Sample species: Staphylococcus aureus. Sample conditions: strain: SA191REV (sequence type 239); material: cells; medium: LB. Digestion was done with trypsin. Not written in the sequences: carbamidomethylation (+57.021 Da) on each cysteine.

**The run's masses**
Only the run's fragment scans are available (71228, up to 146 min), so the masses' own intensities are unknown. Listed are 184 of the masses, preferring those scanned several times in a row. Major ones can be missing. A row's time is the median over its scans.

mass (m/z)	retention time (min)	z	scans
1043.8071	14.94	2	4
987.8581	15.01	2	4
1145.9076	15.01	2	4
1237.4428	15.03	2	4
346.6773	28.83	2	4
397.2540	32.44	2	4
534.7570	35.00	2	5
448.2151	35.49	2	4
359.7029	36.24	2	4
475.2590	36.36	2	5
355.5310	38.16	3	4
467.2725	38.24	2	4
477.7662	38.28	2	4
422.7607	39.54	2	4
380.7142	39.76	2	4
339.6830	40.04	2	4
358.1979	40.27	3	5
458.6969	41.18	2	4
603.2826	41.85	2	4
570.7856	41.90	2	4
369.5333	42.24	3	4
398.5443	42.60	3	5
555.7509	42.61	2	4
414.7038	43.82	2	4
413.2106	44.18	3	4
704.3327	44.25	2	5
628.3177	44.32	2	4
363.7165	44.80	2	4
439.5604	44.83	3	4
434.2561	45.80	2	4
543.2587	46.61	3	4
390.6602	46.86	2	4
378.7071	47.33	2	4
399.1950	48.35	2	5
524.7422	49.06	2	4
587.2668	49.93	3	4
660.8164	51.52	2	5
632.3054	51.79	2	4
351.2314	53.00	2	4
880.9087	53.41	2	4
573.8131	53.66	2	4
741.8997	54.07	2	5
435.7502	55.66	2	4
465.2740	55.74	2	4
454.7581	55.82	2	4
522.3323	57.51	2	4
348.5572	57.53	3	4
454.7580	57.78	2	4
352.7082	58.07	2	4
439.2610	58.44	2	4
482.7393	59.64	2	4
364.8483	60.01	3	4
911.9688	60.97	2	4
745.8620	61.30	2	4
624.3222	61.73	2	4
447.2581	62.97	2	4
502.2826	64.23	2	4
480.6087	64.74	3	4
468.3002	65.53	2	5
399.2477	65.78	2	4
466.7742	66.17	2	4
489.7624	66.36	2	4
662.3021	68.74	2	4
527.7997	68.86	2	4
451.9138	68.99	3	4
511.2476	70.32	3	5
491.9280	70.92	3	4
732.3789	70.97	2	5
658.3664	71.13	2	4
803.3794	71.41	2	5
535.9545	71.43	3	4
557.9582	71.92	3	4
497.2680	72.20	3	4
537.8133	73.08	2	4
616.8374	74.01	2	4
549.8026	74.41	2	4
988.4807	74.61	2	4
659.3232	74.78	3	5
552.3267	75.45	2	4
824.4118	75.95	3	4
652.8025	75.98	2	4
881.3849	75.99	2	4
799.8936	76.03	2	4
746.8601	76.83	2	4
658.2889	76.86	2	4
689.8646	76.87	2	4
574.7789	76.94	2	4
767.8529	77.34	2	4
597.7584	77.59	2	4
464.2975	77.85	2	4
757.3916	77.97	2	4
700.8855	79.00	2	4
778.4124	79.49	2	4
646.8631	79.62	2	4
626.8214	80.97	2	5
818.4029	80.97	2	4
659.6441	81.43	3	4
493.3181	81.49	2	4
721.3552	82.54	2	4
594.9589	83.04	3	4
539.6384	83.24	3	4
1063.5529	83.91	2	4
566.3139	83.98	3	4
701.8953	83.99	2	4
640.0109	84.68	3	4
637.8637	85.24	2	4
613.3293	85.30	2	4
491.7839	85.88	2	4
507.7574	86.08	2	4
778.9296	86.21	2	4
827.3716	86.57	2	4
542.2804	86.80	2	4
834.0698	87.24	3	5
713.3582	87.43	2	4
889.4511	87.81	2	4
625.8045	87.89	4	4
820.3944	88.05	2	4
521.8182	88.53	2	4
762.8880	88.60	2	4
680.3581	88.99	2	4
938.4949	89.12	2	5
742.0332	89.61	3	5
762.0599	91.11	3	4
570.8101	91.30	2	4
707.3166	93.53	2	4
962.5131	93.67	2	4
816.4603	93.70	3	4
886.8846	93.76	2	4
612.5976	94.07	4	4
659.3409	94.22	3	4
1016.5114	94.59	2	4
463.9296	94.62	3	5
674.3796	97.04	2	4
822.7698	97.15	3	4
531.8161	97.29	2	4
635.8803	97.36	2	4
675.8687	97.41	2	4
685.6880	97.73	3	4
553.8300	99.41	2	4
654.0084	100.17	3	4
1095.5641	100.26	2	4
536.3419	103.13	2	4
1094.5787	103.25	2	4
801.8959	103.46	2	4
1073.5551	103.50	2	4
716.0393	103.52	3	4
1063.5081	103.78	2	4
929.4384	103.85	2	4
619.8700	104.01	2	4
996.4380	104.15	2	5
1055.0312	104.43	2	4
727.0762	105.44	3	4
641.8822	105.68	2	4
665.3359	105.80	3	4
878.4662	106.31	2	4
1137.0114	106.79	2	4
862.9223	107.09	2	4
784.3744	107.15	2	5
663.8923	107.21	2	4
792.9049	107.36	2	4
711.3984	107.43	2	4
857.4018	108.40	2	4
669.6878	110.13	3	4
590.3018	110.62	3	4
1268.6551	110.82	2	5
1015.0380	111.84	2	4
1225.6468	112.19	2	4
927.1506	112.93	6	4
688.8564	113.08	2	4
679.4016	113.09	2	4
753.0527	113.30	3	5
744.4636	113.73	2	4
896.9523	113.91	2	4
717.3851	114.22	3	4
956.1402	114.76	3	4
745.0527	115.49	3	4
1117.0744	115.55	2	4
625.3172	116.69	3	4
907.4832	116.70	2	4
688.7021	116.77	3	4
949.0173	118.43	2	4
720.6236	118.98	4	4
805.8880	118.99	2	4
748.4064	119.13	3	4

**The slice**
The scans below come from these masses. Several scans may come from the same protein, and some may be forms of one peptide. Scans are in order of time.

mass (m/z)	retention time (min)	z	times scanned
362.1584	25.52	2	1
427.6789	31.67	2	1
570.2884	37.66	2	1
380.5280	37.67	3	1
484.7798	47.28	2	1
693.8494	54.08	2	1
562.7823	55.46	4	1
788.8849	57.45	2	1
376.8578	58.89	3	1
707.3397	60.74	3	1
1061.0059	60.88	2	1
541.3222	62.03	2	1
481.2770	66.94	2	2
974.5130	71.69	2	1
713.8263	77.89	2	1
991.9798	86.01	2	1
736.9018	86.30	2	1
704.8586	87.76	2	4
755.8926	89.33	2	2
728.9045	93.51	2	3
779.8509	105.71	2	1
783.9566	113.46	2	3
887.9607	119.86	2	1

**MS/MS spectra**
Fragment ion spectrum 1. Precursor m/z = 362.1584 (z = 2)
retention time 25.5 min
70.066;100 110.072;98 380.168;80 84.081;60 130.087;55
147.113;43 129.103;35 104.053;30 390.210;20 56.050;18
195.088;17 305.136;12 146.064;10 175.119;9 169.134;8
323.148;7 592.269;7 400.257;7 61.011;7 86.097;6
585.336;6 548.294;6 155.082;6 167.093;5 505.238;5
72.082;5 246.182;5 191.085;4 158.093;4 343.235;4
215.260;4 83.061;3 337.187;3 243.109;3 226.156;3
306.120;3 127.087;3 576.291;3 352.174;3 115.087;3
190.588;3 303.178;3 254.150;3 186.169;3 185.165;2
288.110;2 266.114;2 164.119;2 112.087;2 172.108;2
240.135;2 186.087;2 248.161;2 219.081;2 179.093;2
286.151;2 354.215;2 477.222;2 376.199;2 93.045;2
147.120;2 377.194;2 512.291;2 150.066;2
ID: MSDSGAR [0.80]
Explained peaks:
70.066;100[?] 110.072;98[?] 380.168;80[?] 84.081;60[?] 130.087;55[?]
147.113;43[?] 129.103;35[?] 104.053;30[imm M] 390.210;20[y4] 56.050;18[?]
195.088;17[?] 305.136;12[?] 146.064;10[?] 175.119;9[y1] 169.134;8[?]
323.148;7[?] 592.269;7[y6] 400.257;7[?] 61.011;7[?] 86.097;6[?]
585.336;6[?] 548.294;6[?] 155.082;6[?] 167.093;5[?] 505.238;5[y5]
72.082;5[?] 246.182;5[?] 191.085;4[a2] 158.093;4[y1-NH3] 343.235;4[?]
215.260;4[?] 83.061;3[?] 337.187;3[?] 243.109;3[?] 226.156;3[?]
306.120;3[?] 127.087;3[?] 576.291;3[?] 352.174;3[?] 115.087;3[?]
190.588;3[?] 303.178;3[y3] 254.150;3[?] 186.169;3[?] 185.165;2[?]
288.110;2[?] 266.114;2[?] 164.119;2[?] 112.087;2[imm R-NH3] 172.108;2[?]
240.135;2[?] 186.087;2[?] 248.161;2[?] 219.081;2[b2] 179.093;2[?]
286.151;2[y3-NH3] 354.215;2[?] 477.222;2[?] 376.199;2[?] 93.045;2[?]
147.120;2[?] 377.194;2[?] 512.291;2[?] 150.066;2[?]

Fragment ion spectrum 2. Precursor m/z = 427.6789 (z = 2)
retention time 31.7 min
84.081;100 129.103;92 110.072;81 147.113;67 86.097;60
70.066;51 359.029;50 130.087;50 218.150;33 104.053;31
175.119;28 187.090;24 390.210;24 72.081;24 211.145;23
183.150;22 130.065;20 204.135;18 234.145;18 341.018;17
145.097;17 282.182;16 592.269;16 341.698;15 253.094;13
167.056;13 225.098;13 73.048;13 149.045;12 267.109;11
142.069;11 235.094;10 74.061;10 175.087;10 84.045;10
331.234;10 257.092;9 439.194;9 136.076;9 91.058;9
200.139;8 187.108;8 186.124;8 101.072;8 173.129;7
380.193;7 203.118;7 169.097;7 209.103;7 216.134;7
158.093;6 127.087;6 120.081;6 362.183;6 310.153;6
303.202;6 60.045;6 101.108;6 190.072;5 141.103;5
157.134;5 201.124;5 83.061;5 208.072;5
ID: MMSDSGAR [0.60]
Explained peaks:
84.081;100[?] 129.103;92[?] 110.072;81[?] 147.113;67[?] 86.097;60[?]
70.066;51[?] 359.029;50[?] 130.087;50[?] 218.150;33[?] 104.053;31[imm M]
175.119;28[y1] 187.090;24[?] 390.210;24[y4] 72.081;24[?] 211.145;23[?]
183.150;22[?] 130.065;20[?] 204.135;18[?] 234.145;18[?] 341.018;17[?]
145.097;17[?] 282.182;16[?] 592.269;16[y6] 341.698;15[?] 253.094;13[?]
167.056;13[?] 225.098;13[?] 73.048;13[?] 149.045;12[?] 267.109;11[?]
142.069;11[?] 235.094;10[a2] 74.061;10[?] 175.087;10[?] 84.045;10[?]
331.234;10[?] 257.092;9[?] 439.194;9[?] 136.076;9[?] 91.058;9[?]
200.139;8[?] 187.108;8[?] 186.124;8[?] 101.072;8[?] 173.129;7[?]
380.193;7[?] 203.118;7[?] 169.097;7[?] 209.103;7[?] 216.134;7[?]
158.093;6[y1-NH3] 127.087;6[?] 120.081;6[?] 362.183;6[?] 310.153;6[?]
303.202;6[?] 60.045;6[imm S] 101.108;6[?] 190.072;5[?] 141.103;5[?]
157.134;5[?] 201.124;5[?] 83.061;5[?] 208.072;5[?]

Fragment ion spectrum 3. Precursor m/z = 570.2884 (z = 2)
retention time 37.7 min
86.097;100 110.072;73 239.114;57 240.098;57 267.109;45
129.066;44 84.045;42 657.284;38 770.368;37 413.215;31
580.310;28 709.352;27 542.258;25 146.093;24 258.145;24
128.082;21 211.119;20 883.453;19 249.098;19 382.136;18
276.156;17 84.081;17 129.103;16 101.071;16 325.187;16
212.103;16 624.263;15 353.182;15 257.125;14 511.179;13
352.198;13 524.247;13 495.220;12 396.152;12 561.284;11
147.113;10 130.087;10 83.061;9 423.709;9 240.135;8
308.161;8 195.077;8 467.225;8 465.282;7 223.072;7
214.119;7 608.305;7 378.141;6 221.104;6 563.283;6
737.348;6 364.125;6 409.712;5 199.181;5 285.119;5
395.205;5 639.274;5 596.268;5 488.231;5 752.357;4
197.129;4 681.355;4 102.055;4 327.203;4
ID: QQILDEHEK [0.99]
Explained peaks:
86.097;100[imm L/I] 110.072;73[imm H] 239.114;57[b2-H2O] 240.098;57[b2-NH3] 267.109;45[internal EH]
129.066;44[?] 84.045;42[imm E-H2O] 657.284;38[y5] 770.368;37[y6] 413.215;31[y3]
580.310;28[b5-H2O] 709.352;27[b6-H2O] 542.258;25[y4] 146.093;24[?] 258.145;24[y2-H2O]
128.082;21[?] 211.119;20[?] 883.453;19[y7] 249.098;19[internal EH-H2O] 382.136;18[internal DEH]
276.156;17[y2] 84.081;17[imm K-NH3] 129.103;16[y1-H2O] 101.071;16[a1] 325.187;16[?]
212.103;16[?] 624.263;15[?] 353.182;15[b3-NH3] 257.125;14[b2] 511.179;13[internal DEHE]
352.198;13[b3-H2O] 524.247;13[y4-H2O] 495.220;12[internal LDEH] 396.152;12[internal EHE] 561.284;11[prec-H2O++]
147.113;10[y1] 130.087;10[y1-NH3] 83.061;9[?] 423.709;9[b7-H2O++] 240.135;8[?]
308.161;8[?] 195.077;8[?] 467.225;8[?] 465.282;7[b4-H2O] 223.072;7[?]
214.119;7[?] 608.305;7[?] 378.141;6[internal EHE-H2O] 221.104;6[?] 563.283;6[?]
737.348;6[?] 364.125;6[internal DEH-H2O] 409.712;5[?] 199.181;5[?] 285.119;5[?]
395.205;5[y3-H2O] 639.274;5[y5-H2O] 596.268;5[?] 488.231;5[b8-H2O++] 752.357;4[y6-H2O]
197.129;4[?] 681.355;4[?] 102.055;4[imm E] 327.203;4[?]

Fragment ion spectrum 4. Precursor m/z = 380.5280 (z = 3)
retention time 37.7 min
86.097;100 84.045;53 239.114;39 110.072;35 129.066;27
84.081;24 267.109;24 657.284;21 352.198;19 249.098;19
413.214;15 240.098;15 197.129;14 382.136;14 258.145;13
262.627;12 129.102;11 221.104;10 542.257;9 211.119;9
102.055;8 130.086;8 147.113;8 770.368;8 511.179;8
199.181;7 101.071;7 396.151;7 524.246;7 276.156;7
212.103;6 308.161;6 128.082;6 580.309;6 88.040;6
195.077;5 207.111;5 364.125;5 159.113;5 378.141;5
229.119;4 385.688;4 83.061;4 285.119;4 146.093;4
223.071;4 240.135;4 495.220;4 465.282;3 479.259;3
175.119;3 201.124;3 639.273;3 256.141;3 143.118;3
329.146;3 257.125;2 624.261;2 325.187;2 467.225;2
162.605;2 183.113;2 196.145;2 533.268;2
The same neutral mass as scan 3, in a different charge state and at about the same time. Recurring here: that scan's b2, y1, y2, y3, y4, y5 and y6.
ID: QQILDEHEK [0.99]
Explained peaks:
86.097;100[imm L/I] 84.045;53[imm E-H2O] 239.114;39[b2-H2O] 110.072;35[imm H] 129.066;27[?]
84.081;24[imm K-NH3] 267.109;24[internal EH] 657.284;21[y5] 352.198;19[b3-H2O] 249.098;19[internal EH-H2O]
413.214;15[y3] 240.098;15[b2-NH3] 197.129;14[?] 382.136;14[internal DEH] 258.145;13[y2-H2O]
262.627;12[y4-H2O++] 129.102;11[y1-H2O] 221.104;10[?] 542.257;9[y4] 211.119;9[?]
102.055;8[imm E] 130.086;8[y1-NH3] 147.113;8[y1] 770.368;8[y6] 511.179;8[internal DEHE]
199.181;7[?] 101.071;7[a1] 396.151;7[internal EHE] 524.246;7[y4-H2O] 276.156;7[y2]
212.103;6[?] 308.161;6[?] 128.082;6[?] 580.309;6[b5-H2O] 88.040;6[imm D]
195.077;5[?] 207.111;5[y3++] 364.125;5[internal DEH-H2O] 159.113;5[?] 378.141;5[internal EHE-H2O]
229.119;4[internal LD] 385.688;4[y6++] 83.061;4[?] 285.119;4[?] 146.093;4[?]
223.071;4[?] 240.135;4[?] 495.220;4[internal LDEH] 465.282;3[b4-H2O] 479.259;3[?]
175.119;3[?] 201.124;3[internal LD-CO] 639.273;3[y5-H2O] 256.141;3[?] 143.118;3[?]
329.146;3[y5++] 257.125;2[b2] 624.261;2[?] 325.187;2[?] 467.225;2[?]
162.605;2[?] 183.113;2[?] 196.145;2[?] 533.268;2[?]

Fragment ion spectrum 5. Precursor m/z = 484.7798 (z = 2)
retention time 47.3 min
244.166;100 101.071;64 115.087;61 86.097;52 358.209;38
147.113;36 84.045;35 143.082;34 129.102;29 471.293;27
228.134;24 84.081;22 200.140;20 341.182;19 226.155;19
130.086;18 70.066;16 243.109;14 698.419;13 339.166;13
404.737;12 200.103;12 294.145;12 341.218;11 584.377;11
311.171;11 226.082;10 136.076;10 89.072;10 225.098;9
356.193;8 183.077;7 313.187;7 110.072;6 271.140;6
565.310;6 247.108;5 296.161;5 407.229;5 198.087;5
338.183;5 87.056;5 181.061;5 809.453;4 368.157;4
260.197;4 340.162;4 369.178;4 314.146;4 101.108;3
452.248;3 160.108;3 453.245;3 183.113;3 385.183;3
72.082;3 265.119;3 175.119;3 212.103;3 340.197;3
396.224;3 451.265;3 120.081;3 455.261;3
ID: AAQNILNPK [0.99]
Explained peaks:
244.166;100[y2] 101.071;64[imm Q] 115.087;61[a2] 86.097;52[imm L/I] 358.209;38[y3]
147.113;36[y1] 84.045;35[imm Q-NH3] 143.082;34[b2] 129.102;29[y1-H2O] 471.293;27[y4]
228.134;24[internal NI] 84.081;22[imm K-NH3] 200.140;20[internal NI-CO] 341.182;19[y3-NH3] 226.155;19[y2-H2O]
130.086;18[y1-NH3] 70.066;16[imm P] 243.109;14[internal QN] 698.419;13[y6] 339.166;13[?]
404.737;12[?] 200.103;12[internal AQ] 294.145;12[?] 341.218;11[internal NIL] 584.377;11[y5]
311.171;11[?] 226.082;10[?] 136.076;10[?] 89.072;10[?] 225.098;9[?]
356.193;8[internal QNI] 183.077;7[?] 313.187;7[?] 110.072;6[?] 271.140;6[b3]
565.310;6[?] 247.108;5[?] 296.161;5[?] 407.229;5[?] 198.087;5[?]
338.183;5[?] 87.056;5[imm N] 181.061;5[?] 809.453;4[y7-NH3] 368.157;4[b4-NH3]
260.197;4[?] 340.162;4[?] 369.178;4[?] 314.146;4[internal AQN] 101.108;3[imm K]
452.248;3[?] 160.108;3[?] 453.245;3[?] 183.113;3[?] 385.183;3[b4]
72.082;3[?] 265.119;3[?] 175.119;3[?] 212.103;3[internal NP] 340.197;3[y3-H2O]
396.224;3[?] 451.265;3[?] 120.081;3[?] 455.261;3[internal NILN]

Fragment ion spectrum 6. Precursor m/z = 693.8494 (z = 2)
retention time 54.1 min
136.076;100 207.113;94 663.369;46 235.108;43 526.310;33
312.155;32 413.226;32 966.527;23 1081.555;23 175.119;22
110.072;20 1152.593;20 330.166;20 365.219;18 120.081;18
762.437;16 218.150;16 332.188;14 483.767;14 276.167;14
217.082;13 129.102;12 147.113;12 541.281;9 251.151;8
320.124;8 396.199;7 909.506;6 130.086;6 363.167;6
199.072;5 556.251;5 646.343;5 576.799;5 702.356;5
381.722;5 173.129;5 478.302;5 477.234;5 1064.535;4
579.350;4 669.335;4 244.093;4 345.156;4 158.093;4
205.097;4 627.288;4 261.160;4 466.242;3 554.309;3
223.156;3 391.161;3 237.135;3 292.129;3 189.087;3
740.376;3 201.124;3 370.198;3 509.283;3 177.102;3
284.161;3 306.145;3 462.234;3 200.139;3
ID: AYAN[+0.9840]GFVHLHTR [0.99]
Explained peaks:
136.076;100[imm Y] 207.113;94[a2] 663.369;46[y5] 235.108;43[b2] 526.310;33[y4]
312.155;32[?] 413.226;32[y3] 966.527;23[y8] 1081.555;23[y9] 175.119;22[y1]
110.072;20[imm H] 1152.593;20[y10] 330.166;20[?] 365.219;18[?] 120.081;18[imm F]
762.437;16[y6] 218.150;16[?] 332.188;14[?] 483.767;14[y8++] 276.167;14[y2]
217.082;13[?] 129.102;12[?] 147.113;12[?] 541.281;9[y9++] 251.151;8[internal HL]
320.124;8[internal N[+0.9840]GF] 396.199;7[y3-NH3] 909.506;6[y7] 130.086;6[?] 363.167;6[?]
199.072;5[?] 556.251;5[?] 646.343;5[y5-NH3] 576.799;5[y10++] 702.356;5[?]
381.722;5[y6++] 173.129;5[?] 478.302;5[?] 477.234;5[?] 1064.535;4[y9-NH3]
579.350;4[?] 669.335;4[?] 244.093;4[internal AN[+0.9840]G] 345.156;4[?] 158.093;4[y1-NH3]
205.097;4[internal GF] 627.288;4[?] 261.160;4[?] 466.242;3[?] 554.309;3[?]
223.156;3[internal HL-CO] 391.161;3[internal AN[+0.9840]GF] 237.135;3[internal VH] 292.129;3[?] 189.087;3[?]
740.376;3[?] 201.124;3[?] 370.198;3[?] 509.283;3[y4-NH3] 177.102;3[internal GF-CO]
284.161;3[?] 306.145;3[b3] 462.234;3[?] 200.139;3[?]

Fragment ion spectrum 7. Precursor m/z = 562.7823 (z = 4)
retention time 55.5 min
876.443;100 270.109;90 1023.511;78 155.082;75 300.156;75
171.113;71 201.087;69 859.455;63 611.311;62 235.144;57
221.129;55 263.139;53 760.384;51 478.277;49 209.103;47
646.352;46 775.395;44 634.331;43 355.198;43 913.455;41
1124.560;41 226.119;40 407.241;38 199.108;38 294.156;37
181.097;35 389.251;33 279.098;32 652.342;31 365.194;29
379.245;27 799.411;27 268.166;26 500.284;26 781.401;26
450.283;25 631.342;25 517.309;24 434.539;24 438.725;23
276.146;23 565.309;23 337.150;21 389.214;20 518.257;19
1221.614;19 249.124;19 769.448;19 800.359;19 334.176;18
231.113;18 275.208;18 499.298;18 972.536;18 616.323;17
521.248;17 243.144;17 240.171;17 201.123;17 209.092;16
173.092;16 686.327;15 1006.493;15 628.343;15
ID: IGVHASSFNNPTFTEEQNKK [0.99]
Explained peaks:
876.443;100[y7] 270.109;90[?] 1023.511;78[y8] 155.082;75[?] 300.156;75[?]
171.113;71[b2] 201.087;69[?] 859.455;63[?] 611.311;62[y10++] 235.144;57[?]
221.129;55[?] 263.139;53[?] 760.384;51[?] 478.277;49[b5] 209.103;47[?]
646.352;46[y5] 775.395;44[y6] 634.331;43[b7-H2O] 355.198;43[?] 913.455;41[b9]
1124.560;41[prec++] 226.119;40[?] 407.241;38[b4] 199.108;38[?] 294.156;37[internal GVH]
181.097;35[?] 389.251;33[y3] 279.098;32[?] 652.342;31[b7] 365.194;29[internal GVHA]
379.245;27[a4] 799.411;27[b8] 268.166;26[?] 500.284;26[y4-NH3] 781.401;26[b8-H2O]
450.283;25[a5] 631.342;25[?] 517.309;24[y4] 434.539;24[?] 438.725;23[y7++]
276.146;23[?] 565.309;23[b6] 337.150;21[?] 389.214;20[?] 518.257;19[?]
1221.614;19[y10] 249.124;19[?] 769.448;19[?] 800.359;19[?] 334.176;18[?]
231.113;18[?] 275.208;18[y2] 499.298;18[y4-H2O] 972.536;18[?] 616.323;17[?]
521.248;17[?] 243.144;17[?] 240.171;17[?] 201.123;17[?] 209.092;16[?]
173.092;16[?] 686.327;15[?] 1006.493;15[y8-NH3] 628.343;15[y5-H2O]

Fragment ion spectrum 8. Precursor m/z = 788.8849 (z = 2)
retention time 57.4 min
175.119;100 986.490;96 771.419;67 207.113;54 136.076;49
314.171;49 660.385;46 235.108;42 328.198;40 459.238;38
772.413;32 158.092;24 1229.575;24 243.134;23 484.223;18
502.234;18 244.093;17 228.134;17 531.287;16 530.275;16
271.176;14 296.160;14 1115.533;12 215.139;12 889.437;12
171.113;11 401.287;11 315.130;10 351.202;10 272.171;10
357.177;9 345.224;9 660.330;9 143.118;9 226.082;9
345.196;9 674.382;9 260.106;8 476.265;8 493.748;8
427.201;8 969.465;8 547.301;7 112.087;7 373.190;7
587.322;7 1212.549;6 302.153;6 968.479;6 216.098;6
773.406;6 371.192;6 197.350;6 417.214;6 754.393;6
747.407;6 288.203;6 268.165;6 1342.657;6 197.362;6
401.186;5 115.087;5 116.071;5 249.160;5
ID: AYINEPTQENLER [0.98]
Explained peaks:
175.119;100[y1] 986.490;96[y8] 771.419;67[?] 207.113;54[a2] 136.076;49[imm Y]
314.171;49[?] 660.385;46[?] 235.108;42[b2] 328.198;40[?] 459.238;38[?]
772.413;32[?] 158.092;24[y1-NH3] 1229.575;24[y10] 243.134;23[internal LE] 484.223;18[?]
502.234;18[?] 244.093;17[internal NE] 228.134;17[internal IN] 531.287;16[y4] 530.275;16[?]
271.176;14[?] 296.160;14[?] 1115.533;12[y9] 215.139;12[internal LE-CO] 889.437;12[y7]
171.113;11[?] 401.287;11[?] 315.130;10[?] 351.202;10[?] 272.171;10[?]
357.177;9[internal INE] 345.224;9[?] 660.330;9[y5] 143.118;9[?] 226.082;9[internal NE-H2O]
345.196;9[?] 674.382;9[?] 260.106;8[?] 476.265;8[?] 493.748;8[y8++]
427.201;8[?] 969.465;8[y8-NH3] 547.301;7[?] 112.087;7[imm R-NH3] 373.190;7[?]
587.322;7[?] 1212.549;6[y10-NH3] 302.153;6[?] 968.479;6[y8-H2O] 216.098;6[internal NE-CO]
773.406;6[?] 371.192;6[?] 197.350;6[?] 417.214;6[?] 754.393;6[?]
747.407;6[?] 288.203;6[?] 268.165;6[?] 1342.657;6[y11] 197.362;6[?]
401.186;5[?] 115.087;5[?] 116.071;5[?] 249.160;5[?]

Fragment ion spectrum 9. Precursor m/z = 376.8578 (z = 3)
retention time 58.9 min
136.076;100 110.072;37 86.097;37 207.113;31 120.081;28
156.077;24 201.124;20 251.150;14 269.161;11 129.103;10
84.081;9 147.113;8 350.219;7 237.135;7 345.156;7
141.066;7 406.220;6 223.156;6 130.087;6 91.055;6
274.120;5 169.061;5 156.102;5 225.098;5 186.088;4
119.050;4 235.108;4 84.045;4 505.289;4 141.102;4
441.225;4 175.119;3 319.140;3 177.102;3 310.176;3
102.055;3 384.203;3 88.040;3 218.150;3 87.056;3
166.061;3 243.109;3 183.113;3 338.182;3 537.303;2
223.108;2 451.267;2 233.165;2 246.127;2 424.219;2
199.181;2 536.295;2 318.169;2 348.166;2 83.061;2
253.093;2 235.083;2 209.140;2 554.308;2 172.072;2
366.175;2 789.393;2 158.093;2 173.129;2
ID: AYANGFVHLH [0.50]
Explained peaks:
136.076;100[imm Y] 110.072;37[imm H] 86.097;37[imm L/I] 207.113;31[a2] 120.081;28[imm F]
156.077;24[y1] 201.124;20[?] 251.150;14[y2-H2O] 269.161;11[y2] 129.103;10[?]
84.081;9[?] 147.113;8[?] 350.219;7[internal VHL] 237.135;7[internal VH] 345.156;7[?]
141.066;7[?] 406.220;6[y3] 223.156;6[?] 130.087;6[?] 91.055;6[?]
274.120;5[?] 169.061;5[?] 156.102;5[?] 225.098;5[?] 186.088;4[internal AN]
119.050;4[?] 235.108;4[b2] 84.045;4[?] 505.289;4[y4] 141.102;4[?]
441.225;4[internal GFVH] 175.119;3[?] 319.140;3[internal NGF] 177.102;3[?] 310.176;3[?]
102.055;3[?] 384.203;3[internal FVH] 88.040;3[?] 218.150;3[?] 87.056;3[imm N]
166.061;3[?] 243.109;3[internal ANG] 183.113;3[?] 338.182;3[?] 537.303;2[?]
223.108;2[?] 451.267;2[?] 233.165;2[?] 246.127;2[?] 424.219;2[?]
199.181;2[?] 536.295;2[?] 318.169;2[?] 348.166;2[?] 83.061;2[?]
253.093;2[?] 235.083;2[?] 209.140;2[internal VH-CO] 554.308;2[?] 172.072;2[internal NG]
366.175;2[?] 789.393;2[?] 158.093;2[internal AN-CO] 173.129;2[?]

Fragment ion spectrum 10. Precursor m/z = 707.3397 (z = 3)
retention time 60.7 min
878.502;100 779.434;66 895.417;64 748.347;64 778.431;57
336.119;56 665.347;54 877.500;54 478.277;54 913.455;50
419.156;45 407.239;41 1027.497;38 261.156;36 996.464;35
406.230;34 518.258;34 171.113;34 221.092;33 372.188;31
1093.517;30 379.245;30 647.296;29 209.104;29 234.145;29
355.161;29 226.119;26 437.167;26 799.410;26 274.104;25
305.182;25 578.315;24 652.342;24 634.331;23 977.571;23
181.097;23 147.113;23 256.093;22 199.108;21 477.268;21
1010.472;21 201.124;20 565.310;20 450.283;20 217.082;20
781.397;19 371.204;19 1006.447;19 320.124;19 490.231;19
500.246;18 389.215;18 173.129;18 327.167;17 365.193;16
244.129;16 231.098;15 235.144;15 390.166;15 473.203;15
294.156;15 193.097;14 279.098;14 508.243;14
Against scan 7, the neutral mass is about 128.10 Da lighter. Shared peaks include that scan's b2, b4, b5, b6, b7, b8 and b9. Shifted by that mass: scan 7's y3 to 261.16 (y2 here), y4 to 389.22 (y3 here), y5 to 518.26 (y4 here), y6 to 647.30 (y5 here), y7 to 748.35 (y6 here).
ID: IGVHASSFNNPTFTEEQNK [0.99]
Explained peaks:
878.502;100[?] 779.434;66[?] 895.417;64[y7] 748.347;64[y6] 778.431;57[?]
336.119;56[?] 665.347;54[?] 877.500;54[?] 478.277;54[b5] 913.455;50[b9]
419.156;45[?] 407.239;41[b4] 1027.497;38[b10] 261.156;36[y2] 996.464;35[y8]
406.230;34[?] 518.258;34[y4] 171.113;34[b2] 221.092;33[?] 372.188;31[y3-NH3]
1093.517;30[y9] 379.245;30[a4] 647.296;29[y5] 209.104;29[internal HA] 234.145;29[?]
355.161;29[?] 226.119;26[?] 437.167;26[?] 799.410;26[b8] 274.104;25[?]
305.182;25[?] 578.315;24[?] 652.342;24[b7] 634.331;23[b7-H2O] 977.571;23[?]
181.097;23[internal PT-H2O] 147.113;23[y1] 256.093;22[?] 199.108;21[internal PT] 477.268;21[?]
1010.472;21[b10-NH3] 201.124;20[?] 565.310;20[b6] 450.283;20[a5] 217.082;20[?]
781.397;19[b8-H2O] 371.204;19[y3-H2O] 1006.447;19[?] 320.124;19[?] 490.231;19[?]
500.246;18[y4-H2O] 389.215;18[y3] 173.129;18[?] 327.167;17[?] 365.193;16[internal GVHA]
244.129;16[y2-NH3] 231.098;15[internal TE] 235.144;15[?] 390.166;15[?] 473.203;15[?]
294.156;15[internal GVH] 193.097;14[?] 279.098;14[?] 508.243;14[?]
Likely interfering peptide: YGDTVVLSTATASK (2+, m/z 706.87): 221.09: b2, 234.15: y2, 305.18: y3, 336.12: b3, 406.23: y4, 437.17: b4, 477.27: y5, 578.32: y6, 665.35: y7, 778.43: y8, 877.50: y9

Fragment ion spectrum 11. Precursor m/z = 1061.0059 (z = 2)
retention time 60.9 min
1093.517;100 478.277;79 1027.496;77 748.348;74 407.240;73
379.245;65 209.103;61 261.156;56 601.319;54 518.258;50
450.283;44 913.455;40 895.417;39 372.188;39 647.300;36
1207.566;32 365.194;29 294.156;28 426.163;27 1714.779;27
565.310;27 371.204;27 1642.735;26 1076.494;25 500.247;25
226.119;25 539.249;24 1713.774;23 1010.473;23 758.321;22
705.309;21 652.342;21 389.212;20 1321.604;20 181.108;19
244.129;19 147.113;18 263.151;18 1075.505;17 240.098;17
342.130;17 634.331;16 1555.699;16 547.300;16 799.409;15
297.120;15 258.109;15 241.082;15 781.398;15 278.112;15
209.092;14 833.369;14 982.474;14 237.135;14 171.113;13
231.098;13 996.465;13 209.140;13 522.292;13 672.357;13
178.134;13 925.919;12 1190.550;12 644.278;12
ID: IGVHASSFNNPTFTEEQNK selected as M+1 [0.99]
Explained peaks:
1093.517;100[y9] 478.277;79[b5] 1027.496;77[b10] 748.348;74[y6] 407.240;73[b4]
379.245;65[a4] 209.103;61[internal HA] 261.156;56[y2] 601.319;54[?] 518.258;50[y4]
450.283;44[a5] 913.455;40[b9] 895.417;39[y7] 372.188;39[y3-NH3] 647.300;36[y5]
1207.566;32[y10] 365.194;29[internal GVHA] 294.156;28[internal GVH] 426.163;27[?] 1714.779;27[b16-NH3]
565.310;27[b6] 371.204;27[y3-H2O] 1642.735;26[y14] 1076.494;25[y9-NH3] 500.247;25[y4-H2O]
226.119;25[?] 539.249;24[?] 1713.774;23[y15] 1010.473;23[b10-NH3] 758.321;22[?]
705.309;21[internal PTFTEE] 652.342;21[b7] 389.212;20[y3] 1321.604;20[y11] 181.108;19[internal HA-CO]
244.129;19[y2-NH3] 147.113;18[y1] 263.151;18[?] 1075.505;17[y9-H2O] 240.098;17[internal EQ-H2O]
342.130;17[?] 634.331;16[b7-H2O] 1555.699;16[y13] 547.300;16[b6-H2O] 799.409;15[b8]
297.120;15[?] 258.109;15[internal EQ] 241.082;15[?] 781.398;15[b8-H2O] 278.112;15[?]
209.092;14[?] 833.369;14[?] 982.474;14[?] 237.135;14[internal VH] 171.113;13[b2]
231.098;13[internal TE] 996.465;13[y8] 209.140;13[internal VH-CO] 522.292;13[?] 672.357;13[?]
178.134;13[?] 925.919;12[y16++] 1190.550;12[?] 644.278;12[?]

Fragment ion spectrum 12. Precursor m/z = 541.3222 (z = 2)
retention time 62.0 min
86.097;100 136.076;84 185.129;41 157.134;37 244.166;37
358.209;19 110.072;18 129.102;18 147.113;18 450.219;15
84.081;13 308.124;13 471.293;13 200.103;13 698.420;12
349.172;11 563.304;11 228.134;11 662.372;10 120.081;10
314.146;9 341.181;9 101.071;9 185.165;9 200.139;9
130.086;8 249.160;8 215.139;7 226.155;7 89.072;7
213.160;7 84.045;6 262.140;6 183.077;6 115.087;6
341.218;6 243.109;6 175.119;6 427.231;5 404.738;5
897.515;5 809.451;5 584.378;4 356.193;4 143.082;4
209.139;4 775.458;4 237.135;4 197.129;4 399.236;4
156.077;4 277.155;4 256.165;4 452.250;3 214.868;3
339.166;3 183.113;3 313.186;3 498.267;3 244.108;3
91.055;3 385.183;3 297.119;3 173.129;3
Relative to scan 5, the neutral mass is about 113.08 Da heavier. Recurring here: scan 5's y1, y2, y3, y4, y5 and y6. Shifted by that mass: scan 5's b2 to 256.17 (b3 here), b4 to 498.27 (b5 here).
ID: LAAQNILNPK [0.99]
Explained peaks:
86.097;100[imm L/I] 136.076;84[?] 185.129;41[b2] 157.134;37[a2] 244.166;37[y2]
358.209;19[y3] 110.072;18[?] 129.102;18[y1-H2O] 147.113;18[y1] 450.219;15[?]
84.081;13[imm K-NH3] 308.124;13[?] 471.293;13[y4] 200.103;13[internal AQ] 698.420;12[y6]
349.172;11[?] 563.304;11[?] 228.134;11[internal NI] 662.372;10[?] 120.081;10[?]
314.146;9[internal AQN] 341.181;9[y3-NH3] 101.071;9[imm Q] 185.165;9[?] 200.139;9[internal NI-CO]
130.086;8[y1-NH3] 249.160;8[?] 215.139;7[?] 226.155;7[y2-H2O] 89.072;7[?]
213.160;7[?] 84.045;6[imm Q-NH3] 262.140;6[?] 183.077;6[?] 115.087;6[internal AA-CO]
341.218;6[internal NIL] 243.109;6[internal QN] 175.119;6[?] 427.231;5[internal AQNI] 404.738;5[?]
897.515;5[y8] 809.451;5[y7-NH3] 584.378;4[y5] 356.193;4[internal QNI] 143.082;4[internal AA]
209.139;4[?] 775.458;4[?] 237.135;4[?] 197.129;4[?] 399.236;4[?]
156.077;4[?] 277.155;4[?] 256.165;4[b3] 452.250;3[?] 214.868;3[?]
339.166;3[?] 183.113;3[?] 313.186;3[?] 498.267;3[b5] 244.108;3[?]
91.055;3[?] 385.183;3[internal AAQN] 297.119;3[?] 173.129;3[?]

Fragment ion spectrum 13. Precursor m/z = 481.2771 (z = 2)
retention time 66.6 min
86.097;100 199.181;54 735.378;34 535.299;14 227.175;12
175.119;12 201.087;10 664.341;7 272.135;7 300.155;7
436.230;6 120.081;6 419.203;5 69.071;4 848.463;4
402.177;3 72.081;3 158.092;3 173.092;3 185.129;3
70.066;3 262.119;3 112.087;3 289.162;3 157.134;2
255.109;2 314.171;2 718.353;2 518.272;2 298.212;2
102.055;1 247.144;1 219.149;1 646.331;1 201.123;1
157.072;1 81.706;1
ID: IIAEVFNR [0.99]
Explained peaks:
86.097;100[imm L/I] 199.181;54[a2] 735.378;34[y6] 535.299;14[y4] 227.175;12[b2]
175.119;12[y1] 201.087;10[internal AE] 664.341;7[y5] 272.135;7[y2-NH3] 300.155;7[internal AEV]
436.230;6[y3] 120.081;6[imm F] 419.203;5[y3-NH3] 69.071;4[?] 848.463;4[y7]
402.177;3[?] 72.081;3[imm V] 158.092;3[y1-NH3] 173.092;3[internal AE-CO] 185.129;3[internal IA]
70.066;3[?] 262.119;3[internal FN] 112.087;3[imm R-NH3] 289.162;3[y2] 157.134;2[internal IA-CO]
255.109;2[?] 314.171;2[internal IAE] 718.353;2[y6-NH3] 518.272;2[y4-NH3] 298.212;2[b3]
102.055;1[imm E] 247.144;1[internal VF] 219.149;1[internal VF-CO] 646.331;1[y5-H2O] 201.123;1[?]
157.072;1[?] 81.706;1[?]

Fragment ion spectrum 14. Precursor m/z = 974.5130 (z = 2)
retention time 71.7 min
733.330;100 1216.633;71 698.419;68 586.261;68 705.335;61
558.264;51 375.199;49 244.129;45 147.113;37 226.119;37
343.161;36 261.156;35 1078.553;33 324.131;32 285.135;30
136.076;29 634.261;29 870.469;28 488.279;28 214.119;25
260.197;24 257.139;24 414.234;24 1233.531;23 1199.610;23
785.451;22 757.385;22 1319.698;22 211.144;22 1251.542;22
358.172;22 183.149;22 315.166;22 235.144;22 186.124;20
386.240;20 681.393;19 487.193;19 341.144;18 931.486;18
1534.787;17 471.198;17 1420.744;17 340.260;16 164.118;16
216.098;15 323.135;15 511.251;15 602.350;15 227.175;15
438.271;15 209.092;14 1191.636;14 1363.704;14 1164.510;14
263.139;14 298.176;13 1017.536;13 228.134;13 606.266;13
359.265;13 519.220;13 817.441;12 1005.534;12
ID: KDAVNTGAIFNNTNEVLK [0.99]
Explained peaks:
733.330;100[?] 1216.633;71[?] 698.419;68[?] 586.261;68[?] 705.335;61[?]
558.264;51[?] 375.199;49[?] 244.129;45[b2] 147.113;37[y1] 226.119;37[b2-H2O]
343.161;36[internal NEV] 261.156;35[?] 1078.553;33[y9] 324.131;32[?] 285.135;30[?]
136.076;29[?] 634.261;29[?] 870.469;28[b9] 488.279;28[?] 214.119;25[?]
260.197;24[y2] 257.139;24[?] 414.234;24[b4] 1233.531;23[?] 1199.610;23[?]
785.451;22[?] 757.385;22[b8] 1319.698;22[y12] 211.144;22[?] 1251.542;22[?]
358.172;22[?] 183.149;22[?] 315.166;22[b3] 235.144;22[?] 186.124;20[?]
386.240;20[a4] 681.393;19[?] 487.193;19[?] 341.144;18[?] 931.486;18[y8]
1534.787;17[y14] 471.198;17[?] 1420.744;17[y13] 340.260;16[?] 164.118;16[?]
216.098;15[?] 323.135;15[?] 511.251;15[b5-NH3] 602.350;15[y5] 227.175;15[?]
438.271;15[?] 209.092;14[?] 1191.636;14[y10] 1363.704;14[?] 1164.510;14[?]
263.139;14[?] 298.176;13[?] 1017.536;13[b10] 228.134;13[?] 606.266;13[?]
359.265;13[y3] 519.220;13[?] 817.441;12[y7] 1005.534;12[?]

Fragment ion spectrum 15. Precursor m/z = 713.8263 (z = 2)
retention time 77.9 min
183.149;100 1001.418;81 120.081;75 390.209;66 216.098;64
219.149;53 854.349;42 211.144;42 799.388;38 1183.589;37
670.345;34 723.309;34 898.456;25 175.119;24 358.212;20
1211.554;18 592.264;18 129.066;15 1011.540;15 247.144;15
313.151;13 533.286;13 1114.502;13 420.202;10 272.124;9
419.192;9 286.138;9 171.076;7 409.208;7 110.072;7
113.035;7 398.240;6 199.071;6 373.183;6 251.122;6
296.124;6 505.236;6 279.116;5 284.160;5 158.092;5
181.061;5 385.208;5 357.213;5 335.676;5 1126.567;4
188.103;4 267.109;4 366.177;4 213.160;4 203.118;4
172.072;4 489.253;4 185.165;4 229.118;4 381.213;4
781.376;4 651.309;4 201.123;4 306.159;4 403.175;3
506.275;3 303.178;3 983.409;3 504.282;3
ID: TNPIFMMSDSGAR [0.99]
Explained peaks:
183.149;100[internal PI-CO] 1001.418;81[y9] 120.081;75[imm F] 390.209;66[y4] 216.098;64[b2]
219.149;53[?] 854.349;42[y8] 211.144;42[internal PI] 799.388;38[?] 1183.589;37[?]
670.345;34[?] 723.309;34[y7] 898.456;25[?] 175.119;24[y1] 358.212;20[internal PIF]
1211.554;18[y11] 592.264;18[y6] 129.066;15[internal GA] 1011.540;15[?] 247.144;15[?]
313.151;13[b3] 533.286;13[?] 1114.502;13[y10] 420.202;10[?] 272.124;9[?]
419.192;9[?] 286.138;9[?] 171.076;7[?] 409.208;7[b4-NH3] 110.072;7[?]
113.035;7[?] 398.240;6[?] 199.071;6[b2-NH3] 373.183;6[y4-NH3] 251.122;6[internal FM-CO]
296.124;6[b3-NH3] 505.236;6[y5] 279.116;5[internal FM] 284.160;5[?] 158.092;5[y1-NH3]
181.061;5[?] 385.208;5[?] 357.213;5[?] 335.676;5[?] 1126.567;4[?]
188.103;4[a2] 267.109;4[?] 366.177;4[?] 213.160;4[?] 203.118;4[?]
172.072;4[?] 489.253;4[internal PIFM] 185.165;4[?] 229.118;4[?] 381.213;4[?]
781.376;4[?] 651.309;4[?] 201.123;4[?] 306.159;4[?] 403.175;3[?]
506.275;3[?] 303.178;3[y3] 983.409;3[y9-H2O] 504.282;3[?]

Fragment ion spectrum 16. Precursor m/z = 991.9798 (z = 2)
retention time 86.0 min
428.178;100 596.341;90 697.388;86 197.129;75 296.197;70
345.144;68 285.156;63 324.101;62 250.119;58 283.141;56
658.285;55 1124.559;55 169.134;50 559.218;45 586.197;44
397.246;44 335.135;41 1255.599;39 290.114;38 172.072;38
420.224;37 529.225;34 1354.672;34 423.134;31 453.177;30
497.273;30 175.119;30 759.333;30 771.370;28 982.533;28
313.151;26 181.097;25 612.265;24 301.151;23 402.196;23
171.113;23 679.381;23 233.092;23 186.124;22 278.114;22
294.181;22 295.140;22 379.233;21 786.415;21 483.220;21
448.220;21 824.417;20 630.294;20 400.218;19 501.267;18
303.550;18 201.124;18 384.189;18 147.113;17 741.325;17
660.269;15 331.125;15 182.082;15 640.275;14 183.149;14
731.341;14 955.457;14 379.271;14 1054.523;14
ID: DGKPVVTPSQDMVLGNYY [0.99]
Explained peaks:
428.178;100[internal PSQD] 596.341;90[b6] 697.388;86[b7] 197.129;75[?] 296.197;70[internal PVV]
345.144;68[y2] 285.156;63[internal LGN] 324.101;62[?] 250.119;58[?] 283.141;56[b3-H2O]
658.285;55[internal PSQDMV] 1124.559;55[b11] 169.134;50[?] 559.218;45[internal PSQDM] 586.197;44[?]
397.246;44[internal PVVT] 335.135;41[internal GNY] 1255.599;39[b12] 290.114;38[?] 172.072;38[?]
420.224;37[?] 529.225;34[?] 1354.672;34[b13] 423.134;31[?] 453.177;30[?]
497.273;30[b5] 175.119;30[?] 759.333;30[?] 771.370;28[?] 982.533;28[?]
313.151;26[internal PSQ] 181.097;25[?] 612.265;24[y5-NH3] 301.151;23[b3] 402.196;23[?]
171.113;23[?] 679.381;23[b7-H2O] 233.092;23[?] 186.124;22[?] 278.114;22[?]
294.181;22[?] 295.140;22[internal PSQ-H2O] 379.233;21[?] 786.415;21[?] 483.220;21[?]
448.220;21[internal LGNY] 824.417;20[?] 630.294;20[?] 400.218;19[?] 501.267;18[?]
303.550;18[?] 201.124;18[?] 384.189;18[?] 147.113;17[?] 741.325;17[?]
660.269;15[?] 331.125;15[internal SQD] 182.082;15[y1] 640.275;14[?] 183.149;14[?]
731.341;14[?] 955.457;14[?] 379.271;14[?] 1054.523;14[?]

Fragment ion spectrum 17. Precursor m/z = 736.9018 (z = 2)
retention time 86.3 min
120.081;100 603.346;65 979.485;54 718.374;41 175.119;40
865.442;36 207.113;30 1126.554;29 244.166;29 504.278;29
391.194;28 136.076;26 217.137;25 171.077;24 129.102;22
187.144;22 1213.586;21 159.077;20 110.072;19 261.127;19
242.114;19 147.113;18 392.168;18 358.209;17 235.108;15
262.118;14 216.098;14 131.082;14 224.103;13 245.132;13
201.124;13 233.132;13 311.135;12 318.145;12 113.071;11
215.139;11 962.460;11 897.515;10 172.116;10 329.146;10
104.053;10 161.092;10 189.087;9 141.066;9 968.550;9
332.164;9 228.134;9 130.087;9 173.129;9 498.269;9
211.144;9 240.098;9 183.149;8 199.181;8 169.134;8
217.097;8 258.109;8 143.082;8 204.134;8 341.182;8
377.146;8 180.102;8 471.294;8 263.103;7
Against scan 12, the neutral mass is about 391.16 Da heavier. The peaks in common include that scan's y1, y2, y3, y4 and y8.
ID: MLM[+15.9949]LAAQNILNPK [0.75]; M[+15.9949]LMLAAQNILNPK [0.20]
Explained peaks, taking the likeliest candidate:
120.081;100[?] 603.346;65[?] 979.485;54[?] 718.374;41[?] 175.119;40[?]
865.442;36[?] 207.113;30[?] 1126.554;29[?] 244.166;29[y2] 504.278;29[?]
391.194;28[?] 136.076;26[?] 217.137;25[a2] 171.077;24[?] 129.102;22[y1-H2O]
187.144;22[?] 1213.586;21[?] 159.077;20[?] 110.072;19[?] 261.127;19[?]
242.114;19[?] 147.113;18[y1] 392.168;18[b3] 358.209;17[y3] 235.108;15[?]
262.118;14[?] 216.098;14[?] 131.082;14[?] 224.103;13[?] 245.132;13[b2]
201.124;13[?] 233.132;13[?] 311.135;12[?] 318.145;12[?] 113.071;11[?]
215.139;11[?] 962.460;11[?] 897.515;10[y8] 172.116;10[?] 329.146;10[?]
104.053;10[imm M] 161.092;10[?] 189.087;9[?] 141.066;9[?] 968.550;9[y9]
332.164;9[?] 228.134;9[?] 130.087;9[y1-NH3] 173.129;9[?] 498.269;9[?]
211.144;9[?] 240.098;9[?] 183.149;8[?] 199.181;8[?] 169.134;8[?]
217.097;8[?] 258.109;8[?] 143.082;8[?] 204.134;8[?] 341.182;8[y3-NH3]
377.146;8[?] 180.102;8[?] 471.294;8[y4] 263.103;7[?]
Likely interfering peptide: ASTSFNFDVLSER (2+, m/z 736.85): 159.08: b2, 175.12: y1, 391.19: y3, 504.28: y4, 603.35: y5, 718.37: y6, 865.44: y7, 979.49: y8, 1126.55: y9, 1213.59: y10

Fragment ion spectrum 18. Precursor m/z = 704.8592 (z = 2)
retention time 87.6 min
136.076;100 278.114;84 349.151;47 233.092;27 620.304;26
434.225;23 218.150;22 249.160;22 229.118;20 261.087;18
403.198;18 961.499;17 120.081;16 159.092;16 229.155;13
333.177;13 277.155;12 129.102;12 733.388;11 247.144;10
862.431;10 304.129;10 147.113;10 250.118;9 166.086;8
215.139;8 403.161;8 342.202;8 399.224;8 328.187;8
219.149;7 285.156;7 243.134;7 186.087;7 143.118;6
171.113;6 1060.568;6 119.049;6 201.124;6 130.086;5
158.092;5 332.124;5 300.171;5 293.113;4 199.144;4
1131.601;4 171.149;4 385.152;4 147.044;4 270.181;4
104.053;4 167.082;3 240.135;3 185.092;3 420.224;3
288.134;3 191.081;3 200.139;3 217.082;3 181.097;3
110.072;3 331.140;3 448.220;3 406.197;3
ID: YNAVVEIWTDAK [0.99]
Explained peaks:
136.076;100[imm Y] 278.114;84[b2] 349.151;47[b3] 233.092;27[?] 620.304;26[y5]
434.225;23[y4] 218.150;22[y2] 249.160;22[?] 229.118;20[internal VE] 261.087;18[b2-NH3]
403.198;18[?] 961.499;17[y8] 120.081;16[?] 159.092;16[imm W] 229.155;13[?]
333.177;13[y3] 277.155;12[?] 129.102;12[y1-H2O] 733.388;11[y6] 247.144;10[?]
862.431;10[y7] 304.129;10[?] 147.113;10[y1] 250.118;9[a2] 166.086;8[?]
215.139;8[internal EI-CO] 403.161;8[internal WTD] 342.202;8[internal VEI] 399.224;8[internal AVVE] 328.187;8[internal VVE]
219.149;7[?] 285.156;7[internal NAV] 243.134;7[internal EI] 186.087;7[internal NA] 143.118;6[internal AV-CO]
171.113;6[internal AV] 1060.568;6[y9] 119.049;6[?] 201.124;6[y2-NH3] 130.086;5[y1-NH3]
158.092;5[internal NA-CO] 332.124;5[b3-NH3] 300.171;5[internal IW] 293.113;4[?] 199.144;4[internal VV]
1131.601;4[y10] 171.149;4[internal VV-CO] 385.152;4[internal WTD-H2O] 147.044;4[?] 270.181;4[internal AVV]
104.053;4[?] 167.082;3[?] 240.135;3[?] 185.092;3[?] 420.224;3[a4]
288.134;3[internal WT] 191.081;3[?] 200.139;3[y2-H2O] 217.082;3[internal TD] 181.097;3[?]
110.072;3[?] 331.140;3[b3-H2O] 448.220;3[b4] 406.197;3[?]

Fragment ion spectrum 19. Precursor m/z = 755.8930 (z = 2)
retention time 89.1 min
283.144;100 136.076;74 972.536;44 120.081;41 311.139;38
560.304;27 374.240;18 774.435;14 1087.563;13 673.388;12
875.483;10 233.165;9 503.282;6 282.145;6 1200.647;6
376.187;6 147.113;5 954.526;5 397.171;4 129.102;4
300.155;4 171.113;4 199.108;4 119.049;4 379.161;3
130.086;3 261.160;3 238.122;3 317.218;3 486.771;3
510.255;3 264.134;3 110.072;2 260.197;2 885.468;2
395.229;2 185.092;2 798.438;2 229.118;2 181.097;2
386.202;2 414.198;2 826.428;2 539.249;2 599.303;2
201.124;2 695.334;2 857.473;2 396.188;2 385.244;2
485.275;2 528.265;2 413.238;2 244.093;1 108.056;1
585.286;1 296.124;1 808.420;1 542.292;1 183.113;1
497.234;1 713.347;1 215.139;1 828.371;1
ID: YFIDPTTLGEGGLK [0.99]
Explained peaks:
283.144;100[a2] 136.076;74[imm Y] 972.536;44[y10] 120.081;41[imm F] 311.139;38[b2]
560.304;27[y6] 374.240;18[y4] 774.435;14[y8] 1087.563;13[y11] 673.388;12[y7]
875.483;10[y9] 233.165;9[internal FI-CO] 503.282;6[y5] 282.145;6[internal PTT-H2O] 1200.647;6[y12]
376.187;6[internal FID] 147.113;5[y1] 954.526;5[y10-H2O] 397.171;4[?] 129.102;4[y1-H2O]
300.155;4[internal PTT] 171.113;4[internal LG] 199.108;4[internal PT] 119.049;4[?] 379.161;3[?]
130.086;3[y1-NH3] 261.160;3[internal FI] 238.122;3[?] 317.218;3[y3] 486.771;3[y10++]
510.255;3[?] 264.134;3[?] 110.072;2[?] 260.197;2[y2] 885.468;2[?]
395.229;2[?] 185.092;2[?] 798.438;2[?] 229.118;2[internal ID] 181.097;2[internal PT-H2O]
386.202;2[?] 414.198;2[?] 826.428;2[?] 539.249;2[b4] 599.303;2[internal PTTLGE]
201.124;2[internal ID-CO] 695.334;2[?] 857.473;2[y9-H2O] 396.188;2[?] 385.244;2[?]
485.275;2[y5-H2O] 528.265;2[?] 413.238;2[internal PTTL] 244.093;1[internal GEG] 108.056;1[?]
585.286;1[?] 296.124;1[?] 808.420;1[?] 542.292;1[y6-H2O] 183.113;1[?]
497.234;1[?] 713.347;1[?] 215.139;1[internal TL] 828.371;1[?]

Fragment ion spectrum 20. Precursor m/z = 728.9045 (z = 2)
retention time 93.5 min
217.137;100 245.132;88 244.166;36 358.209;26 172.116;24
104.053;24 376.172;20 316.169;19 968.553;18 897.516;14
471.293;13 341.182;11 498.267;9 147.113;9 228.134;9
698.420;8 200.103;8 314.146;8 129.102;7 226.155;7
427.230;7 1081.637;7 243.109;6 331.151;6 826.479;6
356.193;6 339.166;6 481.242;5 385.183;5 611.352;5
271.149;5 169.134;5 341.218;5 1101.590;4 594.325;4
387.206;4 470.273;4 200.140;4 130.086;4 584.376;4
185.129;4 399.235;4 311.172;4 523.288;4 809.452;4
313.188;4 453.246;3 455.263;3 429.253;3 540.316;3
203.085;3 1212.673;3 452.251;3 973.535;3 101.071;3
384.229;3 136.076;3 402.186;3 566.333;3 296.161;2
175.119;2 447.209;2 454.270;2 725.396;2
Against scan 12, this peptide measures about 375.16 Da heavier. The peaks in common include scan 12's y1, y2, y3, y4, y5, y6 and y8.
ID: MLMLAAQNILNPK [0.99]
Explained peaks:
217.137;100[a2] 245.132;88[b2] 244.166;36[y2] 358.209;26[y3] 172.116;24[?]
104.053;24[imm M] 376.172;20[b3] 316.169;19[internal MLA] 968.553;18[y9] 897.516;14[y8]
471.293;13[y4] 341.182;11[y3-NH3] 498.267;9[?] 147.113;9[y1] 228.134;9[internal NI]
698.420;8[y6] 200.103;8[internal AQ] 314.146;8[internal AQN] 129.102;7[y1-H2O] 226.155;7[y2-H2O]
427.230;7[internal AQNI] 1081.637;7[y10] 243.109;6[internal QN] 331.151;6[?] 826.479;6[y7]
356.193;6[internal QNI] 339.166;6[?] 481.242;5[?] 385.183;5[internal AAQN] 611.352;5[?]
271.149;5[?] 169.134;5[?] 341.218;5[internal NIL] 1101.590;4[?] 594.325;4[?]
387.206;4[internal MLAA] 470.273;4[?] 200.140;4[internal NI-CO] 130.086;4[y1-NH3] 584.376;4[y5]
185.129;4[internal LA] 399.235;4[?] 311.172;4[?] 523.288;4[?] 809.452;4[y7-NH3]
313.188;4[?] 453.246;3[?] 455.263;3[internal NILN] 429.253;3[internal LMLA] 540.316;3[?]
203.085;3[?] 1212.673;3[y11] 452.251;3[?] 973.535;3[?] 101.071;3[imm Q]
384.229;3[?] 136.076;3[?] 402.186;3[?] 566.333;3[?] 296.161;2[?]
175.119;2[?] 447.209;2[?] 454.270;2[y4-NH3] 725.396;2[?]

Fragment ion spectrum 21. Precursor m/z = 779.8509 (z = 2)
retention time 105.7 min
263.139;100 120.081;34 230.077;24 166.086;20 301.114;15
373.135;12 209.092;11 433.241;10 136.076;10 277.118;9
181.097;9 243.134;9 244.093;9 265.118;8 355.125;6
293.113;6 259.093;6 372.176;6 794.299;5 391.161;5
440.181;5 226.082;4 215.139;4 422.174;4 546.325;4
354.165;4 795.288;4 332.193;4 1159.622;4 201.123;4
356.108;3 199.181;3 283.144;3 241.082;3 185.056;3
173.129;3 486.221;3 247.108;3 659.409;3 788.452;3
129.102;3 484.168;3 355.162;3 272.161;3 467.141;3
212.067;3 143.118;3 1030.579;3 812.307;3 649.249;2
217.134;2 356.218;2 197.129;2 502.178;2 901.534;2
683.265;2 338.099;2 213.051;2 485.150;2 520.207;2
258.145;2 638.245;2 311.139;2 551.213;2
ID: EYFENEELIEPF [0.99]
Explained peaks:
263.139;100[y2] 120.081;34[imm F] 230.077;24[?] 166.086;20[y1] 301.114;15[?]
373.135;12[internal ENE] 209.092;11[?] 433.241;10[?] 136.076;10[imm Y] 277.118;9[internal FE]
181.097;9[?] 243.134;9[internal EL] 244.093;9[internal EN] 265.118;8[a2] 355.125;6[internal ENE-H2O]
293.113;6[b2] 259.093;6[internal EE] 372.176;6[internal EEL] 794.299;5[b6-H2O] 391.161;5[internal FEN]
440.181;5[b3] 226.082;4[internal EN-H2O] 215.139;4[internal EL-CO] 422.174;4[b3-H2O] 546.325;4[?]
354.165;4[internal EEL-H2O] 795.288;4[b6-NH3] 332.193;4[?] 1159.622;4[?] 201.123;4[?]
356.108;3[?] 199.181;3[?] 283.144;3[internal YF-CO] 241.082;3[internal EE-H2O] 185.056;3[?]
173.129;3[?] 486.221;3[internal NEEL] 247.108;3[?] 659.409;3[?] 788.452;3[?]
129.102;3[?] 484.168;3[?] 355.162;3[?] 272.161;3[?] 467.141;3[?]
212.067;3[?] 143.118;3[?] 1030.579;3[?] 812.307;3[b6] 649.249;2[?]
217.134;2[?] 356.218;2[internal ELI] 197.129;2[?] 502.178;2[internal ENEE] 901.534;2[?]
683.265;2[b5] 338.099;2[?] 213.051;2[?] 485.150;2[?] 520.207;2[internal FENE]
258.145;2[?] 638.245;2[?] 311.139;2[internal YF] 551.213;2[b4-H2O]

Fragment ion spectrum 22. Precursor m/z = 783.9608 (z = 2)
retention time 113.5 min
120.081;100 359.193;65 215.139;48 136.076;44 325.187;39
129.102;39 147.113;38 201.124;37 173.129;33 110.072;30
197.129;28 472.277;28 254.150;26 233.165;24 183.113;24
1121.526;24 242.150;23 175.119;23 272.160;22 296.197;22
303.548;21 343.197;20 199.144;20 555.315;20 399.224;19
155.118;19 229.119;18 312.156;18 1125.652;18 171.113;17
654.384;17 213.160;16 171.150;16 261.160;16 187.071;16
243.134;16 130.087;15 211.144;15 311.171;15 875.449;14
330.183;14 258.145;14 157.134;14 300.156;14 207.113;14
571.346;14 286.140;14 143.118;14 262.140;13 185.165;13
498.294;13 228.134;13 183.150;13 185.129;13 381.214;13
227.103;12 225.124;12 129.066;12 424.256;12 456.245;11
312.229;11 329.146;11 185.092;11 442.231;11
ID: AGITVGVADIVVLPDK [0.99]
Explained peaks:
120.081;100[?] 359.193;65[y3] 215.139;48[?] 136.076;44[?] 325.187;39[b4-H2O]
129.102;39[y1-H2O] 147.113;38[y1] 201.124;37[?] 173.129;33[?] 110.072;30[?]
197.129;28[?] 472.277;28[y4] 254.150;26[internal GIT-H2O] 233.165;24[?] 183.113;24[?]
1121.526;24[?] 242.150;23[b3] 175.119;23[?] 272.160;22[internal GIT] 296.197;22[?]
303.548;21[?] 343.197;20[b4] 199.144;20[?] 555.315;20[?] 399.224;19[internal VADI]
155.118;19[?] 229.119;18[?] 312.156;18[?] 1125.652;18[y11] 171.113;17[?]
654.384;17[y13-H2O++] 213.160;16[?] 171.150;16[?] 261.160;16[?] 187.071;16[?]
243.134;16[?] 130.087;15[y1-NH3] 211.144;15[?] 311.171;15[?] 875.449;14[?]
330.183;14[?] 258.145;14[internal TVG] 157.134;14[?] 300.156;14[internal ADI] 207.113;14[?]
571.346;14[y5] 286.140;14[internal VAD] 143.118;14[?] 262.140;13[y2] 185.165;13[?]
498.294;13[?] 228.134;13[internal GVA] 183.150;13[?] 185.129;13[?] 381.214;13[?]
227.103;12[?] 225.124;12[?] 129.066;12[b2] 424.256;12[b5-H2O] 456.245;11[?]
312.229;11[internal IVV] 329.146;11[?] 185.092;11[?] 442.231;11[?]

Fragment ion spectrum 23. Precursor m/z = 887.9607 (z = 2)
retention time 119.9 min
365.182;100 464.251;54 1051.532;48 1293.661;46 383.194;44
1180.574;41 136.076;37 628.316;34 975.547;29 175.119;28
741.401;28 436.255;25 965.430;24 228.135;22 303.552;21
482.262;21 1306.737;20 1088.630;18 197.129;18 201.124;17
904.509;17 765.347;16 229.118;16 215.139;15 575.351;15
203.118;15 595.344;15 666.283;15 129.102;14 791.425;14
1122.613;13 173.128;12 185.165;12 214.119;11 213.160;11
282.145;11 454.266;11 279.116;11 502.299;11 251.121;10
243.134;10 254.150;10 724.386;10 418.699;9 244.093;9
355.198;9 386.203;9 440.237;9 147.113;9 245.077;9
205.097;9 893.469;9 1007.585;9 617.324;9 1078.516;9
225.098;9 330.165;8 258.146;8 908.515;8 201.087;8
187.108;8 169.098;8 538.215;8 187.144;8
ID: EGLT[-18.0106]VLEYFISTHGAR [0.45]; E[-18.0106]GLTVLEYFISTHGAR [0.40]
Explained peaks, taking the likeliest candidate:
365.182;100[b4-H2O] 464.251;54[b5-H2O] 1051.532;48[y9] 1293.661;46[y11] 383.194;44[b4]
1180.574;41[y10] 136.076;37[imm Y] 628.316;34[y6] 975.547;29[?] 175.119;28[y1]
741.401;28[y7] 436.255;25[?] 965.430;24[?] 228.135;22[?] 303.552;21[?]
482.262;21[b5] 1306.737;20[?] 1088.630;18[?] 197.129;18[internal LT[-18.0106]] 201.124;17[internal IS]
904.509;17[?] 765.347;16[?] 229.118;16[?] 215.139;15[internal LE-CO] 575.351;15[?]
203.118;15[?] 595.344;15[b6] 666.283;15[?] 129.102;14[?] 791.425;14[?]
1122.613;13[?] 173.128;12[internal IS-CO] 185.165;12[internal VL-CO] 214.119;11[?] 213.160;11[internal VL]
282.145;11[b3-H2O] 454.266;11[a5] 279.116;11[?] 502.299;11[?] 251.121;10[?]
243.134;10[internal LE] 254.150;10[internal GLT[-18.0106]] 724.386;10[b7] 418.699;9[?] 244.093;9[?]
355.198;9[a4] 386.203;9[?] 440.237;9[y4] 147.113;9[?] 245.077;9[?]
205.097;9[?] 893.469;9[?] 1007.585;9[?] 617.324;9[?] 1078.516;9[?]
225.098;9[?] 330.165;8[?] 258.146;8[?] 908.515;8[?] 201.087;8[?]
187.108;8[?] 169.098;8[?] 538.215;8[?] 187.144;8[?]

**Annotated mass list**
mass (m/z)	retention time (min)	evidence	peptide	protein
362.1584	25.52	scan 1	MSDSGAR (uncertain)	rpoC, if the peptide is right
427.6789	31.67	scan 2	MMSDSGAR (uncertain)	rpoC, if the peptide is right
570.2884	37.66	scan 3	QQILDEHEK	rpoC
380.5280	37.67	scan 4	QQILDEHEK	rpoC
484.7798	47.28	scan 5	AAQNILNPK	rpoC
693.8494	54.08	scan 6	AYAN[+0.9840]GFVHLHTR	rpoC
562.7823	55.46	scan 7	IGVHASSFNNPTFTEEQNKK	rpoC
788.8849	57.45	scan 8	AYINEPTQENLER	rpoC
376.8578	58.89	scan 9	AYANGFVHLH (only a guess)	rpoC, if the peptide is right
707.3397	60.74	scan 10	IGVHASSFNNPTFTEEQNK	rpoC
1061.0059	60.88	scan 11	IGVHASSFNNPTFTEEQNK selected as M+1	rpoC
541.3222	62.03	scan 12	LAAQNILNPK	rpoC
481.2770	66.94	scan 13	IIAEVFNR	rpoC
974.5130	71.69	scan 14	KDAVNTGAIFNNTNEVLK	rpoC
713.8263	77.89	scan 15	TNPIFMMSDSGAR	rpoC
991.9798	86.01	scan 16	DGKPVVTPSQDMVLGNYY	rpoC
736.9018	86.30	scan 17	MLM[+15.9949]LAAQNILNPK (site uncertain)	rpoC
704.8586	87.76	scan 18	YNAVVEIWTDAK	rpoC
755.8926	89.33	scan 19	YFIDPTTLGEGGLK	rpoC
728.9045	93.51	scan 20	MLMLAAQNILNPK	rpoC
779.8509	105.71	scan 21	EYFENEELIEPF	rpoC
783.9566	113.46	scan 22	AGITVGVADIVVLPDK	rpoC
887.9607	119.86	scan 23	EGLT[-18.0106]VLEYFISTHGAR (site uncertain)	rpoC

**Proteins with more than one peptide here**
- Scans 3, 4, 5, 6, 7, 8, 10, 11, 12, 13, 14, 15, 16, 17, 18, 19, 20, 21, 22 and 23: 17 peptides of DNA-directed RNA polymerase subunit beta' (rpoC, P60284). These scans cover residues 471-501, 507-556, 576-588, 594-619, 627-634, 658-682, 702-713, 727-739 and 773-788 of its 1207 residues. Scans 1, 2 and 9 may belong here too.